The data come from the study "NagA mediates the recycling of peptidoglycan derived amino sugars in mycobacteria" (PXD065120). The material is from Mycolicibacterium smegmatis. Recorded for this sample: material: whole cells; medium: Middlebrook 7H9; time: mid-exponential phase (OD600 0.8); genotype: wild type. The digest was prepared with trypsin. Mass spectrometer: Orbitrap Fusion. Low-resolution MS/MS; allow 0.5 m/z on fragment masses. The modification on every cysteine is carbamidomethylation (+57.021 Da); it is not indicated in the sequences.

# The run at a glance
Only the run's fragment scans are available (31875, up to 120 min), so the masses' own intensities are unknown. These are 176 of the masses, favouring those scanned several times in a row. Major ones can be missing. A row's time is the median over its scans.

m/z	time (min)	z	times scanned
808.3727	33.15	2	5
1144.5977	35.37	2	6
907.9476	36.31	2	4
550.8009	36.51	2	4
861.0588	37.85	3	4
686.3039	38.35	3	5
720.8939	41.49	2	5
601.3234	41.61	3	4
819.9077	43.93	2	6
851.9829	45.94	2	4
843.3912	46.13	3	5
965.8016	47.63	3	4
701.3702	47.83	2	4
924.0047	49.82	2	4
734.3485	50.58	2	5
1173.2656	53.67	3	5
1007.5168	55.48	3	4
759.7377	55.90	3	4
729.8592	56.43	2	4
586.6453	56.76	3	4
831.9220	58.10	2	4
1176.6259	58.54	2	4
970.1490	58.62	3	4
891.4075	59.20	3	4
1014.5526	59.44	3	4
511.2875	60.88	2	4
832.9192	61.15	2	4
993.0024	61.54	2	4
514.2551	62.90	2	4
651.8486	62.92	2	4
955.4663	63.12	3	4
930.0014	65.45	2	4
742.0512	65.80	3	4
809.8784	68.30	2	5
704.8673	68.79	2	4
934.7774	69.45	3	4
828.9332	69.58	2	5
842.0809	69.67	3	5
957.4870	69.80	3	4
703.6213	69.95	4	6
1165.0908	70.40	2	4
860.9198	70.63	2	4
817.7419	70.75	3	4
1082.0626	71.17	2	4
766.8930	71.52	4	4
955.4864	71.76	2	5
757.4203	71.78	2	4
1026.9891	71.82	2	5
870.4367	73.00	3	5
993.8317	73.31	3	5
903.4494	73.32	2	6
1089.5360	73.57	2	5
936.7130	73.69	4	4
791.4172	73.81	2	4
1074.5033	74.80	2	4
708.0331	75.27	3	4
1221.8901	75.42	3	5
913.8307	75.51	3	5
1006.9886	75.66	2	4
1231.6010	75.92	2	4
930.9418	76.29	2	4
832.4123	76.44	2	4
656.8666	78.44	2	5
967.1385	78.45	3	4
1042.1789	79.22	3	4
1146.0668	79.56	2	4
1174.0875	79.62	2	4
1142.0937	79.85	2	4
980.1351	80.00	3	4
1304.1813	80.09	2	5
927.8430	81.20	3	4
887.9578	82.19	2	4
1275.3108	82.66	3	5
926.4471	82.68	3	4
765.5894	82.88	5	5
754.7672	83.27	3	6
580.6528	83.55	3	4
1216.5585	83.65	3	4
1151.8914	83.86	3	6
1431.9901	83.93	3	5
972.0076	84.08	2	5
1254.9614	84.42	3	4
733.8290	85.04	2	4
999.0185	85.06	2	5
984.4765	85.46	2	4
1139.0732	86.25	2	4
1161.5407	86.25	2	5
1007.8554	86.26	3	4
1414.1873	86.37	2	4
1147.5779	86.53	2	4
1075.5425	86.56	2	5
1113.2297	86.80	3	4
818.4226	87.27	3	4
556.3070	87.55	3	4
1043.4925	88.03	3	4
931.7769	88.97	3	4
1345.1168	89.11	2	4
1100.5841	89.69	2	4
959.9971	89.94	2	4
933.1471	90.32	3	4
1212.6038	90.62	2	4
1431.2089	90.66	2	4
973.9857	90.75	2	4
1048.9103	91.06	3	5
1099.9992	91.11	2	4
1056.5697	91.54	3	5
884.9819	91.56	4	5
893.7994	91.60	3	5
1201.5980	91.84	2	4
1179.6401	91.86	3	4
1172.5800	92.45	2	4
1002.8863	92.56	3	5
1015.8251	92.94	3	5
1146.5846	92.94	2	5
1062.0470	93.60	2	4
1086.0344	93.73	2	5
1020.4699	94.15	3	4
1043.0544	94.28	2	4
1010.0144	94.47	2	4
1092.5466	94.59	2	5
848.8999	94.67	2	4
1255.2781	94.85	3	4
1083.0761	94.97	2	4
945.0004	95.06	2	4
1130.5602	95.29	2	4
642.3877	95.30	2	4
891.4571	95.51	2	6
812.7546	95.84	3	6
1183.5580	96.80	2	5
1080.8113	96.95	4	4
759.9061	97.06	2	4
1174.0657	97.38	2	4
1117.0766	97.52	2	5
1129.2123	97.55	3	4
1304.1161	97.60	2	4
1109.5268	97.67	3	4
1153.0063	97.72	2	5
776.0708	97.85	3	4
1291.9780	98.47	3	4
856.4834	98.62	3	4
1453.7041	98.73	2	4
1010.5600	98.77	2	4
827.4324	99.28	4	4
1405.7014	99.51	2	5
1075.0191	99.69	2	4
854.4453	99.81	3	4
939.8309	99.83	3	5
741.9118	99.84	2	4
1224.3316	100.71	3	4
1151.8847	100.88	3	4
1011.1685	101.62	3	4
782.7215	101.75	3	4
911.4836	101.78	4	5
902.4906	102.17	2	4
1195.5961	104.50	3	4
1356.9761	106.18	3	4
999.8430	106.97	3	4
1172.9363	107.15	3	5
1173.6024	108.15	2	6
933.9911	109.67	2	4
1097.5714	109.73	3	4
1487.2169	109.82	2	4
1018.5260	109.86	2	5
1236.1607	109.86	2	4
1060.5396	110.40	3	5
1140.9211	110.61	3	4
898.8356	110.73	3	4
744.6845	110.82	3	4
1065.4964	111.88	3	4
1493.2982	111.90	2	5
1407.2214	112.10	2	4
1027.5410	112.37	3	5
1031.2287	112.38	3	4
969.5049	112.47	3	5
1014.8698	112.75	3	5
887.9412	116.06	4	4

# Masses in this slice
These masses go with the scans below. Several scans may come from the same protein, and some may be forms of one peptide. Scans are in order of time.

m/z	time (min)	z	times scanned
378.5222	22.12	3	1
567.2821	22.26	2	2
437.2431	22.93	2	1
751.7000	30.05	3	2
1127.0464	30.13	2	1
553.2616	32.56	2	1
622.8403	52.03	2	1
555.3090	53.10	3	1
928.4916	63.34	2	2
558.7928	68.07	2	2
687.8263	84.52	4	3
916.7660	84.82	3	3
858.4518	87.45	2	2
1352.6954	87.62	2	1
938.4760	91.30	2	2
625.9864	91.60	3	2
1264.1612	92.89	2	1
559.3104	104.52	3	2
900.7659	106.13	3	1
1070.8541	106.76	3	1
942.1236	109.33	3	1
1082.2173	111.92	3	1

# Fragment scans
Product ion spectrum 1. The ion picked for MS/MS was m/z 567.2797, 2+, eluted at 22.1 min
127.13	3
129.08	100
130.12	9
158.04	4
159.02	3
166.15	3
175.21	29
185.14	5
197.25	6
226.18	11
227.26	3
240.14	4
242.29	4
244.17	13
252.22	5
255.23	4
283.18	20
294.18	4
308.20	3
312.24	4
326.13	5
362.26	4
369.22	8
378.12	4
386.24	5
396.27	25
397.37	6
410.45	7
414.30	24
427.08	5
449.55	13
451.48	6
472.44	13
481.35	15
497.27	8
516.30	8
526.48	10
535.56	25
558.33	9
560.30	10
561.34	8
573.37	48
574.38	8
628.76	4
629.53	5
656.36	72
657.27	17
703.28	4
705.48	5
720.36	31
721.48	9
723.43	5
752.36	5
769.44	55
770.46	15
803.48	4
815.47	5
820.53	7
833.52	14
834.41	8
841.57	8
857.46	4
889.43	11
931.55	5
Proposed peptides:
1) GDKLM[Oxidation]GFGHR, probability 0.99
Protein: citrate synthase (unknown stereospecificity) (MSMEG_5676, A0R421)
Fragment matches:
y5 573.37
y6 720.36
y1 175.21
b4-H2O 396.27
b4 414.30
b3-H2O 283.18
y8++ 481.35
y7 833.52
precursor-H2O++ 558.33
y6 iso1 721.48
y4 516.30
b5 561.34
y5 iso1 574.38
y3 369.22
y7 iso1 834.41
a4 386.24
y7-H2O 815.47
a9 931.55
y2 312.24
y6-NH3 703.28
y2-H2O 294.18

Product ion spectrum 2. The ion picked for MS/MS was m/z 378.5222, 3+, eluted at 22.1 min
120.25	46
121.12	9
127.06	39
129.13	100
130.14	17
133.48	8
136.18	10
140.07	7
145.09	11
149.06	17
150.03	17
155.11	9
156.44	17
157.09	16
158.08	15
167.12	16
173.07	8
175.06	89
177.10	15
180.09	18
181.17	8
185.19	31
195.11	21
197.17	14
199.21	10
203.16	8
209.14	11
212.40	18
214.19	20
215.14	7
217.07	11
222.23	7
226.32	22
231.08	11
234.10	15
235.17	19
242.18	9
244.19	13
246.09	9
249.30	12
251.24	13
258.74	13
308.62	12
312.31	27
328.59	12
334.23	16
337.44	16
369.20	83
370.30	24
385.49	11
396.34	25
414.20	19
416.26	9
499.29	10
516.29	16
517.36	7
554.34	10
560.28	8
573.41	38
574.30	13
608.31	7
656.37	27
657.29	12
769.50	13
Same neutral mass as scan 1, in a different charge state and at about the same time. Shared peaks include scan 1's b4, y1, y2, y3, y4 and y5.
Proposed peptides:
1) GDKLM[Oxidation]GFGHR, probability 0.99
Protein: citrate synthase (unknown stereospecificity) (MSMEG_5676, A0R421)
Fragment matches:
y1 175.06
y3 369.20
immonium F 120.25
y5 573.41
y3++ 185.19
y2 312.31
y3 iso1 370.30
b4 414.20
y4 516.29
y5 iso1 574.30
a2 145.09
y4-NH3 499.29
b2 173.07
y4 iso1 517.36

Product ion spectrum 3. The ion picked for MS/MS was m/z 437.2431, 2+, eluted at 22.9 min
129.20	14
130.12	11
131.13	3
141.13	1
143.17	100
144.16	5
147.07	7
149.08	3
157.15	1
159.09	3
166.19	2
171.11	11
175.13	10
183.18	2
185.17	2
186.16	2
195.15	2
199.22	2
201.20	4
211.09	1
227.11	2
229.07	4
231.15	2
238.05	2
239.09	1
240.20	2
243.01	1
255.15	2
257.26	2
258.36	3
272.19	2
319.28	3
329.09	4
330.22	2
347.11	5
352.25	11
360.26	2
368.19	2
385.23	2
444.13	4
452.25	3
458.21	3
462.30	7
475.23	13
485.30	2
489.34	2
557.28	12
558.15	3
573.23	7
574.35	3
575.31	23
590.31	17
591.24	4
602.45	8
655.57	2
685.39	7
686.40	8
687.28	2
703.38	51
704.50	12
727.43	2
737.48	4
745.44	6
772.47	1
Proposed peptides:
1) GILDRGDK, probability 0.98
Protein: citrate synthase (unknown stereospecificity) (MSMEG_5676, A0R421)
Fragment matches:
a2 143.17
y6 703.38
y5 590.31
y1-H2O 129.20
y4 475.23
y6 iso1 704.50
b2 171.11
y6++ 352.25
y6-NH3 686.40
y6-H2O 685.39
y5-NH3 573.23
y1 147.07
y5 iso1 591.24
y5-NH3 iso1 574.35
y4-NH3 458.21
y3 319.28
y6-NH3 iso1 687.28
b7 727.43

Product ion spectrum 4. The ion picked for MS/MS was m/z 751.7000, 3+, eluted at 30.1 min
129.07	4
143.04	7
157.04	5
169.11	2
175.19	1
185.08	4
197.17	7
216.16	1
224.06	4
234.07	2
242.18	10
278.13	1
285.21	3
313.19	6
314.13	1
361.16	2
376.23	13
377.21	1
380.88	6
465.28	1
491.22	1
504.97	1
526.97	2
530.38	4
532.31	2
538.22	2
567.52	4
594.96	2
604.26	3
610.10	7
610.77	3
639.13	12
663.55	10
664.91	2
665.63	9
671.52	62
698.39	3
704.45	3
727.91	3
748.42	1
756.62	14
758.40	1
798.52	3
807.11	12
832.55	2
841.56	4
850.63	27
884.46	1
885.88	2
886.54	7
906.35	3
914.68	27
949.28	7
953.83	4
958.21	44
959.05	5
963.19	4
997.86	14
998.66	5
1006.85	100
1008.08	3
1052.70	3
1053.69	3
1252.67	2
Proposed peptides:
1) AAVPSGASTGEHEAVELRDGGSR, probability 0.99
Protein: Enolase (eno, A0R3B8)
Fragment matches:
y20++ 1006.85
y20+++ 671.52
y19++ 958.21
y16++ 850.63
y18++ 914.68
y14++ 756.62
y20-H2O++ or y20-NH3++ 997.86
y4 376.23
y15++ 807.11
y19+++ 639.13
y12++ 663.55
b3 242.18
y20-H2O+++ 665.63
b2 143.04
y7++ 380.88
y1-H2O 157.04
y16-H2O++ 841.56
y10++ 530.38
b3-H2O 224.06
y13++ 727.91
y17++ 885.88
y11++ 594.96
y1 175.19
y4 iso1 377.21

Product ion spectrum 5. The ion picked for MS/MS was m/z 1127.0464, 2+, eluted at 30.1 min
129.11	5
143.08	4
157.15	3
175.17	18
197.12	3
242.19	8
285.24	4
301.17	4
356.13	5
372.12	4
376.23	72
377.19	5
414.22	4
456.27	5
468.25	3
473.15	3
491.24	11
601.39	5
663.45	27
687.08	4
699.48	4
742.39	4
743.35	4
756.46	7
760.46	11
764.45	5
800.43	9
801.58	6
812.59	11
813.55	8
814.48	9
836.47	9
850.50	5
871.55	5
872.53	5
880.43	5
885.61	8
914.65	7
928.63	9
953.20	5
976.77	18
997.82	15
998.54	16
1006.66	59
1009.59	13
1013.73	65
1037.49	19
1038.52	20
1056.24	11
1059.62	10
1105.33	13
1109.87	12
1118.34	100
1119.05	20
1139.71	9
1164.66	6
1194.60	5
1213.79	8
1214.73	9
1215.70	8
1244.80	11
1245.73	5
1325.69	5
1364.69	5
The same neutral mass as scan 4, at another charge and at about the same time. Recurring here: scan 4's b3, y1, y4, y12++, y14++, y16++, y18++ and y20++.
Proposed peptides:
1) AAVPSGASTGEHEAVELRDGGSR, probability 0.99
Protein: Enolase (eno, A0R3B8)
Fragment matches:
precursor-H2O++ 1118.34
y4 376.23
y20++ 1006.66
y12++ 663.45
y1 175.17
y21++ 1056.24
y7 760.46
y5 491.24
y10 1059.62
b11 928.63
b3 242.19
y18++ 914.65
y14++ 756.46
y16++ 850.50
y4 iso1 377.19
y8-NH3 872.53
b15 1364.69
b13 1194.60
y12 1325.69
y8-H2O 871.55
b2 143.08
y3-H2O 301.17
y1-H2O 157.15
y5-H2O 473.15

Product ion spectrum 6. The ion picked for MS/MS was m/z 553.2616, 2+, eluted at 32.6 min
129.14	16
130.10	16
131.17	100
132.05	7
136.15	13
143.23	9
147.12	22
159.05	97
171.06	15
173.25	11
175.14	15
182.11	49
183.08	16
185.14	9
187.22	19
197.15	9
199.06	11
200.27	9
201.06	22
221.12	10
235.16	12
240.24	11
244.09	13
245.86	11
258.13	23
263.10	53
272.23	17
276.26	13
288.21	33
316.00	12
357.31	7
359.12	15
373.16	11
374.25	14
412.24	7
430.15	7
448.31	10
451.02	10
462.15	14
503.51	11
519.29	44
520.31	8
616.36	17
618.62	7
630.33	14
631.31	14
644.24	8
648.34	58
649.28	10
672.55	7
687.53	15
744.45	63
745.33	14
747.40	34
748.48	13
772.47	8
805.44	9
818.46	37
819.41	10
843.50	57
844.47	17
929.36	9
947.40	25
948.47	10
Proposed peptides:
1) SAEAVEGWEK, probability 0.99
Protein: citrate synthase (unknown stereospecificity) (MSMEG_5676, A0R421)
Fragment matches:
a2 131.17
y5 648.34
y4 519.29
y7 818.46
y6 747.40
b3 288.21
y8 947.40
y2-H2O 258.13
y1 147.12
a7 616.36
y1-H2O 129.14
b4 359.12
y3 462.15
y5-H2O 630.33
y6++ 374.25
y6 iso1 748.48
y2 276.26
y8 iso1 948.47
y7 iso1 819.41
y5 iso1 649.28
y4 iso1 520.31
b7 644.24
a5 430.15

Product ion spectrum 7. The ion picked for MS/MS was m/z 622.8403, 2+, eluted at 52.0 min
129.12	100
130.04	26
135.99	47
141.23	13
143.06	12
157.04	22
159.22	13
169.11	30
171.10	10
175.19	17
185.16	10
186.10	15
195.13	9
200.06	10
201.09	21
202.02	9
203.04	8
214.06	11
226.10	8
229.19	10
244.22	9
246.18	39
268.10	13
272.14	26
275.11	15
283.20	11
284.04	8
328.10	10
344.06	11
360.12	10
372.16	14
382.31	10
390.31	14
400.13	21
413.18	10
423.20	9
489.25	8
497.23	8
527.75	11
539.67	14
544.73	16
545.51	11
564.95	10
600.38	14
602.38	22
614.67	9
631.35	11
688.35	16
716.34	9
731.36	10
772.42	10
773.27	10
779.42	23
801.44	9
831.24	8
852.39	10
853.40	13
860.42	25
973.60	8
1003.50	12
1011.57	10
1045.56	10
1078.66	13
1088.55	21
Proposed peptides:
1) GVDIEELVDKK, probability 0.99
Protein: citrate synthase (unknown stereospecificity) (MSMEG_5676, A0R421)
Fragment matches:
a2 129.12
b3 272.14
y7 860.42
y5 602.38
b2 157.04
y9 1088.55
y9++ 544.73
y2 275.11
y3 390.31
y3-H2O 372.16
y6 731.36
y8 973.60
y4 489.25

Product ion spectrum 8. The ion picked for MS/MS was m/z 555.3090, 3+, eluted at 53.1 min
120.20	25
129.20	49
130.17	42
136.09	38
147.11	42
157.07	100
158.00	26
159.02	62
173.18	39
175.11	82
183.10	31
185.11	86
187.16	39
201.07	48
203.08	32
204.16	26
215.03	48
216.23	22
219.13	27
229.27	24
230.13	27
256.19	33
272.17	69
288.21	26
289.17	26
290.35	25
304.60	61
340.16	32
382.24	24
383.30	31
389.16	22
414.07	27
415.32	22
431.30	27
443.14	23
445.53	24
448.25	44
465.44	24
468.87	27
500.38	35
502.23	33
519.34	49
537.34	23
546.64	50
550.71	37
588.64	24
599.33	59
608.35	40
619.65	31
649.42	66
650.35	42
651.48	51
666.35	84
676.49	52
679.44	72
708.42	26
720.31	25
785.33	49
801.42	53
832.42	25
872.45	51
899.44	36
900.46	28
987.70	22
Proposed peptides:
1) RIIPQALADADVEPR, probability 0.99
Protein: Glycerol kinase (glpK, A0R726)
Fragment matches:
y1-H2O 157.07
y1 175.11
b6 679.44
y2 272.17
y7 801.42
y8 872.45
a1 129.20
b5 608.35
y4 500.38
b3 383.30

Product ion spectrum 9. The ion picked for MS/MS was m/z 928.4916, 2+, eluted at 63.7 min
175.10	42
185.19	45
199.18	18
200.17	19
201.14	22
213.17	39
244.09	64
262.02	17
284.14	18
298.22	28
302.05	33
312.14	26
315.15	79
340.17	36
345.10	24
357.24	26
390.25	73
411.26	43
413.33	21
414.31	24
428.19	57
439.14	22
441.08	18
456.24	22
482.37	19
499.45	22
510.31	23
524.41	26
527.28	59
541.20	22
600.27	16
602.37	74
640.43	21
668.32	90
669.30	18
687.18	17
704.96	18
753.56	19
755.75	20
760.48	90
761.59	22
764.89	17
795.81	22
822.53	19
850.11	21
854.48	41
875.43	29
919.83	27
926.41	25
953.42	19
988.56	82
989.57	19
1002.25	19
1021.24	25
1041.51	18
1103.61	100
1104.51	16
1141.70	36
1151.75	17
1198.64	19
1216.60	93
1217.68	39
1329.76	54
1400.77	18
Proposed peptides:
1) LVDQALLDLDGTPDKSR, probability 0.99
Protein: Enolase (eno, A0R3B8)
Fragment matches:
y10 1103.61
y11 1216.60
y7 760.48
y9 988.56
y5 602.37
y3 390.25
b5 527.28
y12 1329.76
a2 185.19
y1 175.10
y11 iso1 1217.68
b2 213.17
y8 875.43
precursor-H2O++ 919.83
b5-NH3 510.31
b4 456.24
b4-NH3 439.14
y7 iso1 761.59
b6 640.43
b7 753.56
y9 iso1 989.57
y15++ 822.53
y11-H2O 1198.64
y13 1400.77
y14++ 764.89
y2 262.02
y10 iso1 1104.51

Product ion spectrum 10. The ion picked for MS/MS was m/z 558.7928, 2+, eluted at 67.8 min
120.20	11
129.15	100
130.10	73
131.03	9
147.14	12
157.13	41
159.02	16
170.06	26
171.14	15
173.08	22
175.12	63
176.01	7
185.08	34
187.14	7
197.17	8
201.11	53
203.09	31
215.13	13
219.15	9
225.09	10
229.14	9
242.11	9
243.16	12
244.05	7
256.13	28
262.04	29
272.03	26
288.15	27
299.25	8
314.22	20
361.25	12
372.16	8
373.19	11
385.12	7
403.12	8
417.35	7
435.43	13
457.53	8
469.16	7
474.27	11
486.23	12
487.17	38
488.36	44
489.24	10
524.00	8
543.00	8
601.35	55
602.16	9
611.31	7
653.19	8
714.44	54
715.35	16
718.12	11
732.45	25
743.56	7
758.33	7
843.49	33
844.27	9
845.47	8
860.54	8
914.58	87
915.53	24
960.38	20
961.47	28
Relative to scan 7, this peptide measures about 128.09 Da lighter. Shared peaks include that scan's b2 and b3. Moved by the same mass: that scan's y2 to 147.14 (y1 here), y3 to 262.04 (y2 here), y4 to 361.25 (y3 here), y5 to 474.27 (y4 here), y9 to 960.38 (y8 here).
Proposed peptides:
1) GVDIEELVDK, probability 0.99
Protein: citrate synthase (unknown stereospecificity) (MSMEG_5676, A0R421)
Fragment matches:
a2 or y1-H2O 129.15
b2 157.13
y2 262.04
b3 272.03
y8 960.38
y3 361.25
y1 147.14
y4 474.27
b4 385.12

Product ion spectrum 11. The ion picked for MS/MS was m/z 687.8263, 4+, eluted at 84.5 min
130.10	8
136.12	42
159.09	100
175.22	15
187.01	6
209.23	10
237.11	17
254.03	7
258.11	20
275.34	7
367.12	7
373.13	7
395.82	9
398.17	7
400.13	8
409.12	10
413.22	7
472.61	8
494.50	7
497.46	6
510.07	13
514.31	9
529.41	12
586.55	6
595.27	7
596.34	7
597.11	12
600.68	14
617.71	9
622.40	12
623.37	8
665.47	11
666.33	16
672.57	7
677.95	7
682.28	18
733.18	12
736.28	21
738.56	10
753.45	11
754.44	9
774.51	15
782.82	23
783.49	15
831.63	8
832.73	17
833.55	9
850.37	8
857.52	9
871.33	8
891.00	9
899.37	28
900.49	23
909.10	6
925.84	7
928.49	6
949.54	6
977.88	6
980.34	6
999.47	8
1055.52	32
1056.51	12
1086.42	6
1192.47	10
Proposed peptides:
1) HVEAIDAYWVTAAEHGMNASTFTAR, probability 0.99
Protein: citrate synthase (unknown stereospecificity) (MSMEG_5676, A0R421)
Fragment matches:
immonium W 159.09
immonium Y 136.12
y10 1055.52
b8 899.37
y15++ 782.82
b7 736.28
y6 682.28
b2 237.11
y1 175.22
y10 iso1 1056.51
y7 753.45
y11 1192.47
a4 409.12
a2 209.23
y8-NH3 850.37
y5 595.27
y9-H2O 980.34

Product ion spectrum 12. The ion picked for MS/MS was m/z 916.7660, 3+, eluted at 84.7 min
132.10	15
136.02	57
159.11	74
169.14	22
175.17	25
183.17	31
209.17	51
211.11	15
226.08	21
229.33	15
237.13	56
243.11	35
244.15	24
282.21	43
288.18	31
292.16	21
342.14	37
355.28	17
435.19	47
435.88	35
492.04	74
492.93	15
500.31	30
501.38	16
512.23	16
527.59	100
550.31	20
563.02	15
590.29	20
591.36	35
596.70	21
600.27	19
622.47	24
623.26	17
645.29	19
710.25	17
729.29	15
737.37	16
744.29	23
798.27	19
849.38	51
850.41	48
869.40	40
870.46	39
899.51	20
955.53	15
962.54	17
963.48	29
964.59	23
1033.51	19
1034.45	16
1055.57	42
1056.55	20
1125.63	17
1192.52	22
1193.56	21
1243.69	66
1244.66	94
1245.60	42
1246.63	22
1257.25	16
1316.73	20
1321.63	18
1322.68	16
Same neutral mass as scan 11, at another charge and at about the same time. Shared peaks include scan 11's b2, b8, y1, y10 and y11.
Proposed peptides:
1) HVEAIDAYWVTAAEHGMNASTFTAR, probability 0.90
Protein: citrate synthase (unknown stereospecificity) (MSMEG_5676, A0R421)
Fragment matches:
immonium W 159.11
immonium Y 136.02
b2 237.13
a2 209.17
y10 1055.57
y1 175.17
y11 1192.52
y11 iso1 1193.56
y10 iso1 1056.55
b8 899.51
b5 550.31
y12 1321.63
y12 iso1 1322.68

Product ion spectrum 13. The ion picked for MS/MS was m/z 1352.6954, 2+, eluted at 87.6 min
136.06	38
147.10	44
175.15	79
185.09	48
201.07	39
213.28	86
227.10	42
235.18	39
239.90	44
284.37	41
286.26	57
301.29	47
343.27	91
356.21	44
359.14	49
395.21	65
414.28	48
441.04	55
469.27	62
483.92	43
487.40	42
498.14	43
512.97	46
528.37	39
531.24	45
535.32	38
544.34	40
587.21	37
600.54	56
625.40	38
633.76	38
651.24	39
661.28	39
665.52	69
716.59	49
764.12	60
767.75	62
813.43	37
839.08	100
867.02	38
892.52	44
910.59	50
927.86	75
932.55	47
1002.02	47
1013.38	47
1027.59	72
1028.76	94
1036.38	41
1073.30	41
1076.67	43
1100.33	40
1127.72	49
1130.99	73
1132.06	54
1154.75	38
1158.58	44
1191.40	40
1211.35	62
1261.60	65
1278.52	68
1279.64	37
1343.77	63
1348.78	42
Proposed peptides:
1) VIASTGADAAAALSGAVGAMSGPLHGGAPAR, probability 0.90
Protein: citrate synthase (unknown stereospecificity) (MSMEG_5676, A0R421)
Fragment matches:
y3 343.27
b2 213.28
y1 175.15
y7 665.52
y14 1278.52
precursor-H2O++ 1343.77
y28++ 1211.35
b7 600.54
b11-H2O 910.59
y4 414.28
y10 932.55
b3 284.37
y6 528.37
y14 iso1 1279.64

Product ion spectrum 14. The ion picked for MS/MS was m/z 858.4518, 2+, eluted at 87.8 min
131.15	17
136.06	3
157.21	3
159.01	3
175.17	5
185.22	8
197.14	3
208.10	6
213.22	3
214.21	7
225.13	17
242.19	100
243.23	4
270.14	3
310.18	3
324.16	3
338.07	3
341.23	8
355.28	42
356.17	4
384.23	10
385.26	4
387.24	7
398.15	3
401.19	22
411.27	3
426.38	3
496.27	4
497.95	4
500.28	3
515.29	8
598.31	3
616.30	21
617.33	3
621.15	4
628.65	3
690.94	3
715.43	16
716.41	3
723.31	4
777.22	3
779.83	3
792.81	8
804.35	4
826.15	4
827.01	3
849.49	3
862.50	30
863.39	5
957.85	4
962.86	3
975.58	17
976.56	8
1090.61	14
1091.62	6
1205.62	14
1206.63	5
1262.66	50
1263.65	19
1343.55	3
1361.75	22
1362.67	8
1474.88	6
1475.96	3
Proposed peptides:
1) IQLVGDDLFVTNPER, probability 0.99
Protein: Enolase (eno, A0R3B8)
Fragment matches:
b2 242.19
y11 1262.66
b3 355.28
y7 862.50
y12 1361.75
y3 401.19
y5 616.30
y11 iso1 1263.65
b2-NH3 225.13
y8 975.58
y6 715.43
y9 1090.61
y10 1205.62
y3-NH3 384.23
y12 iso1 1362.67
y4 515.29
y8 iso1 976.56
a2 214.21
y13 1474.88
y9 iso1 1091.62
y1 175.17
y7 iso1 863.39
y10 iso1 1206.63
y3-NH3 iso1 385.26
b3 iso1 356.17
precursor-H2O++ 849.49
y6 iso1 716.41
a4 426.38
y13 iso1 1475.96
y1-H2O 157.21
y5 iso1 617.33

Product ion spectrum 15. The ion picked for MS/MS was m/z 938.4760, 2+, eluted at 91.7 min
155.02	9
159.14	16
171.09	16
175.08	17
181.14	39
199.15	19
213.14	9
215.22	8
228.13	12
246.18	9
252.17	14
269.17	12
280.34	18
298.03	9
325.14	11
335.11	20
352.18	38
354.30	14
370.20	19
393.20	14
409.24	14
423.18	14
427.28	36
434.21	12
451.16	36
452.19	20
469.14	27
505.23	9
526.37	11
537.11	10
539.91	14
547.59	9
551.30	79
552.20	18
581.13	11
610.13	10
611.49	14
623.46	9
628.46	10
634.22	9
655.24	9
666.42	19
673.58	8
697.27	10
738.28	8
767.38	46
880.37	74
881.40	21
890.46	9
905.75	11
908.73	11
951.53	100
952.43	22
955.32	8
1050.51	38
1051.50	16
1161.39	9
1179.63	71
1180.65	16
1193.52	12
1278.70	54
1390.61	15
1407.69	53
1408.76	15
Proposed peptides:
1) GNPTVEVEVALTDGTFAR, probability 0.99
Protein: Enolase (eno, A0R3B8)
Fragment matches:
y9 951.53
y5 551.30
y8 880.37
y11 1179.63
y12 1278.70
y13 1407.69
y7 767.38
y10 1050.51
b4-H2O 352.18
b5-H2O 451.16
b5 469.14
y9 iso1 952.43
y8 iso1 881.40
y6 666.42
b4 370.20
y5 iso1 552.20
y1 175.08
y10 iso1 1051.50
y11 iso1 1180.65
y13 iso1 1408.76
b3-NH3 252.17
y3 393.20
y2-H2O 228.13
b3 269.17
b12-NH3 1193.52
b7 697.27
b2-NH3 155.02
y2 246.18

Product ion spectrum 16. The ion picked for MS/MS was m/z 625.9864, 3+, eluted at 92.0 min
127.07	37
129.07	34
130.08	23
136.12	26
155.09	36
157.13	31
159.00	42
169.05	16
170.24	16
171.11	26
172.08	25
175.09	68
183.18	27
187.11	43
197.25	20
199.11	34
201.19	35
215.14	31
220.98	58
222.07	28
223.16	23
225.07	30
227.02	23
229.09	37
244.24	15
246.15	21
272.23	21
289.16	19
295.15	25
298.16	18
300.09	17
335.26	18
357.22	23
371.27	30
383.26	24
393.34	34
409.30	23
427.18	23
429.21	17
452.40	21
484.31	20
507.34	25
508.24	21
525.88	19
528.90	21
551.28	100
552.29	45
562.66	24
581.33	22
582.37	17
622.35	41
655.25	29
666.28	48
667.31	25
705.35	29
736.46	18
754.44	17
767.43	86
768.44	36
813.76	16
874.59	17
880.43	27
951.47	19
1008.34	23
Same neutral mass as scan 15, at another charge and at about the same time. The peaks in common include that scan's y1, y2, y3, y5, y6, y7, y8 and y9.
Proposed peptides:
1) GNPTVEVEVALTDGTFAR, probability 0.99
Protein: Enolase (eno, A0R3B8)
Fragment matches:
y5 551.28
y7 767.43
y1 175.09
y6 666.28
y5 iso1 552.29
y7 iso1 768.44
y3 393.34
y1-H2O 157.13
y8 880.43
y6 iso1 667.31
y11-H2O++ or b6-NH3 581.33
y2 246.15
y3++ 197.25
y9 951.47
y10++ 525.88

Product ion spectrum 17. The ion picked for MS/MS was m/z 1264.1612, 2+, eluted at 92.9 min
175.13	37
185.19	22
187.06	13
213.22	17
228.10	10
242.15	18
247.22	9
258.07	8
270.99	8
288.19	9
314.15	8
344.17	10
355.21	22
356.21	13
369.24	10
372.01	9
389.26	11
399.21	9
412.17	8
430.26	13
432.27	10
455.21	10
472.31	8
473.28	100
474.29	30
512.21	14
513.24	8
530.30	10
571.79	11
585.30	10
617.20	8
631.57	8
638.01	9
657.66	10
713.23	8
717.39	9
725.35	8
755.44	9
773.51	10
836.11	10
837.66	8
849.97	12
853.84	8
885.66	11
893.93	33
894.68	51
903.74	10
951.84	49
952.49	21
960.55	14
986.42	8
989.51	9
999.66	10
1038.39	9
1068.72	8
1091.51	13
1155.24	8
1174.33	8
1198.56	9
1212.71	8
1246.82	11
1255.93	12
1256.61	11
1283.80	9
Compared with scan 14, this peptide measures about 811.42 Da heavier. Recurring here: that scan's b2, b3 and y1. Shifted by that mass: that scan's y3 to 1212.71 (y10 here).
Proposed peptides:
1) IQLVGDDLFVTNPERLEDGIQR, probability 0.90
Protein: Enolase (eno, A0R3B8)
Fragment matches:
y4 473.28
y16++ 951.84
y1 175.13
y15++ 893.93
y4 iso1 474.29
b3 355.21
b2 242.15
y4-H2O 455.21
y3-NH3 399.21
y6 717.39
y8 986.42
y10 1212.71
y14++ or b8-NH3 837.66

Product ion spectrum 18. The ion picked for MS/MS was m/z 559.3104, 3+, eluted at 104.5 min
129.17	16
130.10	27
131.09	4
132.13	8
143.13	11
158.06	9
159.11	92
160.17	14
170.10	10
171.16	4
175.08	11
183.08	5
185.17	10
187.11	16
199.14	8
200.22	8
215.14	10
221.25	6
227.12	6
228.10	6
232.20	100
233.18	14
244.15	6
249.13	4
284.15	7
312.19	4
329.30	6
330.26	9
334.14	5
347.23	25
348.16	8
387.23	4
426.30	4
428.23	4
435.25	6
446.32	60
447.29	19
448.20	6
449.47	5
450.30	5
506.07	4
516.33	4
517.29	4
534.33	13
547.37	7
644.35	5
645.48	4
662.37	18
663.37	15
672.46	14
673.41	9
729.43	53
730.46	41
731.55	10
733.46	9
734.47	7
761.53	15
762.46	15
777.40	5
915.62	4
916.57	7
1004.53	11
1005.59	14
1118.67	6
Proposed peptides:
1) KVTFADVWGLLVDGR, probability 0.99
Protein: citrate synthase (unknown stereospecificity) (MSMEG_5676, A0R421)
Fragment matches:
y2 232.20
immonium W 159.11
y4 446.32
y7 729.43
y3 347.23
y4 iso1 447.29
b6 662.37
b7 761.53
y6 672.46
y1 175.08
b9 1004.53
y2-NH3 215.14
y1-NH3 158.06
y3-NH3 330.26
b5 547.37
b3 329.30
b6-H2O 644.35
y8 915.62
y4-H2O 428.23
b3-NH3 312.19

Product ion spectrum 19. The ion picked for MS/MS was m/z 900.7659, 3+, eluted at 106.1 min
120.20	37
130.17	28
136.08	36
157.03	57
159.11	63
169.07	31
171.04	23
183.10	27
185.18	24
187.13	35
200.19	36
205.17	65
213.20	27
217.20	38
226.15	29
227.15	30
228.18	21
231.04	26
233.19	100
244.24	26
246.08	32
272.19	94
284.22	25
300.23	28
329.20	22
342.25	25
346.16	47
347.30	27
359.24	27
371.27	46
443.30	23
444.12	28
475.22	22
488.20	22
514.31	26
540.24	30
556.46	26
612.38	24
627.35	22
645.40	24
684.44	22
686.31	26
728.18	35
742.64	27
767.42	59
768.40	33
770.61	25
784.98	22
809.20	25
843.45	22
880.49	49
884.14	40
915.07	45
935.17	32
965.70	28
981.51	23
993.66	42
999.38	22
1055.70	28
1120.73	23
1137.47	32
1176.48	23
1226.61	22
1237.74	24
Proposed peptides:
1) TMLMNLETLDWDDELLAGMHVPR, probability 0.99
Protein: Glycerol kinase (glpK, A0R726)
Fragment matches:
b2 233.19
y2 272.19
a2 205.17
immonium W 159.11
y7 767.42
y1-H2O 157.03
y8 880.49
b3 346.16
y3 371.27
y9 993.66
y15++ 884.14
y7 iso1 768.40
y18++ 1055.70
b6-H2O 686.31
y11 1237.74
y17++ 999.38

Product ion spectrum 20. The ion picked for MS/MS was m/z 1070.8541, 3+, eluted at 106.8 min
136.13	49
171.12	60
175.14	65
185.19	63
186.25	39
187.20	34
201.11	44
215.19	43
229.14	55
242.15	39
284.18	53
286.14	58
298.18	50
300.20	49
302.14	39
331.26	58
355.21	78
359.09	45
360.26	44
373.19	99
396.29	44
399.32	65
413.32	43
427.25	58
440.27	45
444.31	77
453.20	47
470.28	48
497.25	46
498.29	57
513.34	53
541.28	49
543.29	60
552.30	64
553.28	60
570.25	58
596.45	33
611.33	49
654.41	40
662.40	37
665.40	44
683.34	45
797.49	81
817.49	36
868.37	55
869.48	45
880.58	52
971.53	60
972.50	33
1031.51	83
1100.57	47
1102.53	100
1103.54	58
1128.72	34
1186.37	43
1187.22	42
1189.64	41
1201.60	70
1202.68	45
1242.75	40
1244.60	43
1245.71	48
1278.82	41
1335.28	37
Proposed peptides:
1) LGSDVALALDVAATEFYTEGSGYAFEKETR, probability 0.90
Protein: Enolase (eno, A0R3B8)
Fragment matches:
b4 373.19
b24++ 1201.60
y1 175.14
b6 543.29
b2 171.12
y7 880.58
immonium Y 136.13
y9 1100.57
y11 1244.60
y21++ 1186.37
y22++ 1242.75
y5 662.40
y20++ 1128.72

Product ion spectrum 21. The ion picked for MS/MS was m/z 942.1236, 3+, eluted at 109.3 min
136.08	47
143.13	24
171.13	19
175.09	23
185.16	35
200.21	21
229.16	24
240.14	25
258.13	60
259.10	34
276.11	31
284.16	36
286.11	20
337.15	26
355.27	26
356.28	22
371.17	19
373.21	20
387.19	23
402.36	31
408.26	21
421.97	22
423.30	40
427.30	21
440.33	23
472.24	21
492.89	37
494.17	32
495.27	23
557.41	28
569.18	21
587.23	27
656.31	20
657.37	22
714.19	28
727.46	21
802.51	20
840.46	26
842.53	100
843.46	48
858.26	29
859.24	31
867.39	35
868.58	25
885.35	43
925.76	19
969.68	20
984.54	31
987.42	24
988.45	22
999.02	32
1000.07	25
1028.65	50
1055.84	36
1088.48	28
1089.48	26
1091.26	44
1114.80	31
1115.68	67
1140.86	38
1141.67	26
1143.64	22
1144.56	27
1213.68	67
Compared with scan 20, this peptide measures about 386.19 Da lighter. Shared peaks include that scan's b2 and b4. Moved by the same mass: that scan's y5 to 276.11 (y2 here), y7 to 494.17 (y4 here), y11 to 858.26 (y8 here).
Proposed peptides:
1) LGSDVALALDVAATEFYTEGSGYAFEK, probability 0.99
Protein: Enolase (eno, A0R3B8)
Fragment matches:
b3 258.13
immonium Y 136.08
y3 423.30
b21++ 1055.84
y4 494.17
y2 276.11
y8 858.26
y6 or b15++ 714.19
y10 1088.48
b9 840.46
b3-H2O 240.14
y9 987.42
a2 143.13
y5 657.37
b8 727.46
b5 472.24
b4 373.21
b7 656.31
b2 171.13

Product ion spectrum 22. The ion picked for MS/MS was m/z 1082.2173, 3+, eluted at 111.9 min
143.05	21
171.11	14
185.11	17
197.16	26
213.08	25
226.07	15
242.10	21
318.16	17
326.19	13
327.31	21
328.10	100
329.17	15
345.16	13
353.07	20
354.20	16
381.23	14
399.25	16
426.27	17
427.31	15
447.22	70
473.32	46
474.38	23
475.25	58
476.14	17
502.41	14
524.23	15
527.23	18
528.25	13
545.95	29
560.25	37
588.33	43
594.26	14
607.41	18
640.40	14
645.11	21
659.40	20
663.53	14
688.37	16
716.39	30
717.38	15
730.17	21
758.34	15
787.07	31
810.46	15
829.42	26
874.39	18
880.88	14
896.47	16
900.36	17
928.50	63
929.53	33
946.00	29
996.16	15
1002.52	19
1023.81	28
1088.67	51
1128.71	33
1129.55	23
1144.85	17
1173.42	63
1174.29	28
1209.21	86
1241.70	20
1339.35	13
Proposed peptides:
1) AAVPDDFIAGLEGVVAFTTEIAEPDKDGGALR, probability 0.90
Protein: citrate synthase (unknown stereospecificity) (MSMEG_5676, A0R421)
Fragment matches:
y9 928.50
y23++ 1173.42
y5 473.32
y6 588.33
y9 iso1 929.53
y11 1128.71
y15++ 787.07
y7 or b7 716.39
y20++ 1023.81
b8 829.42
y11 iso1 1129.55
b3 242.10
b2 143.05
y12 1241.70
b20++ 1002.52
a5 426.27
b9 900.36
y22++ 1144.85
a7 688.37
y4-NH3 399.25

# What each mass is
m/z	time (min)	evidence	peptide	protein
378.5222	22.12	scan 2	GDKLM[Oxidation]GFGHR	citrate synthase (unknown stereospecificity) (A0R421)
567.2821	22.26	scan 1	GDKLM[Oxidation]GFGHR	citrate synthase (unknown stereospecificity) (A0R421)
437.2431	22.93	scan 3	GILDRGDK	citrate synthase (unknown stereospecificity) (A0R421)
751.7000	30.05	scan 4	AAVPSGASTGEHEAVELRDGGSR	eno
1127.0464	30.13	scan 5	AAVPSGASTGEHEAVELRDGGSR	eno
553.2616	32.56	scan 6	SAEAVEGWEK	citrate synthase (unknown stereospecificity) (A0R421)
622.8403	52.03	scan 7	GVDIEELVDKK	citrate synthase (unknown stereospecificity) (A0R421)
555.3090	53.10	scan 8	RIIPQALADADVEPR	glpK
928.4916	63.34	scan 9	LVDQALLDLDGTPDKSR	eno
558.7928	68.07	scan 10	GVDIEELVDK	citrate synthase (unknown stereospecificity) (A0R421)
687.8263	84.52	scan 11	HVEAIDAYWVTAAEHGMNASTFTAR	citrate synthase (unknown stereospecificity) (A0R421)
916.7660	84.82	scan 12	HVEAIDAYWVTAAEHGMNASTFTAR	citrate synthase (unknown stereospecificity) (A0R421)
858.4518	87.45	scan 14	IQLVGDDLFVTNPER	eno
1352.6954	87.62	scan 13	VIASTGADAAAALSGAVGAMSGPLHGGAPAR	citrate synthase (unknown stereospecificity) (A0R421)
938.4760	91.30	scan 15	GNPTVEVEVALTDGTFAR	eno
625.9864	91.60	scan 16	GNPTVEVEVALTDGTFAR	eno
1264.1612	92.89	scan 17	IQLVGDDLFVTNPERLEDGIQR	eno
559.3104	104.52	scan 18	KVTFADVWGLLVDGR	citrate synthase (unknown stereospecificity) (A0R421)
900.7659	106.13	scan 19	TMLMNLETLDWDDELLAGMHVPR	glpK
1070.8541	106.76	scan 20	LGSDVALALDVAATEFYTEGSGYAFEKETR	eno
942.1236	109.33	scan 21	LGSDVALALDVAATEFYTEGSGYAFEK	eno
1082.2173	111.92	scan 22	AAVPDDFIAGLEGVVAFTTEIAEPDKDGGALR	citrate synthase (unknown stereospecificity) (A0R421)

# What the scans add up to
- Scans 1, 2, 3, 6, 7, 10, 11, 12, 13, 18 and 22: 9 peptides of citrate synthase (unknown stereospecificity) (MSMEG_5676, A0R421). These scans cover residues 2-33, 36-60, 162-217, 237-251 and 359-368 of its 377 residues.
- Scans 4, 5, 9, 14, 15, 16, 17, 20 and 21: 7 peptides of Enolase (eno, A0R3B8). These scans cover residues 17-57, 88-104, 232-261 and 305-326 of its 427 residues.
- Scans 8 and 19: 2 peptides of Glycerol kinase (glpK, A0R726). These scans cover residues 58-72 and 192-214 of its 505 residues.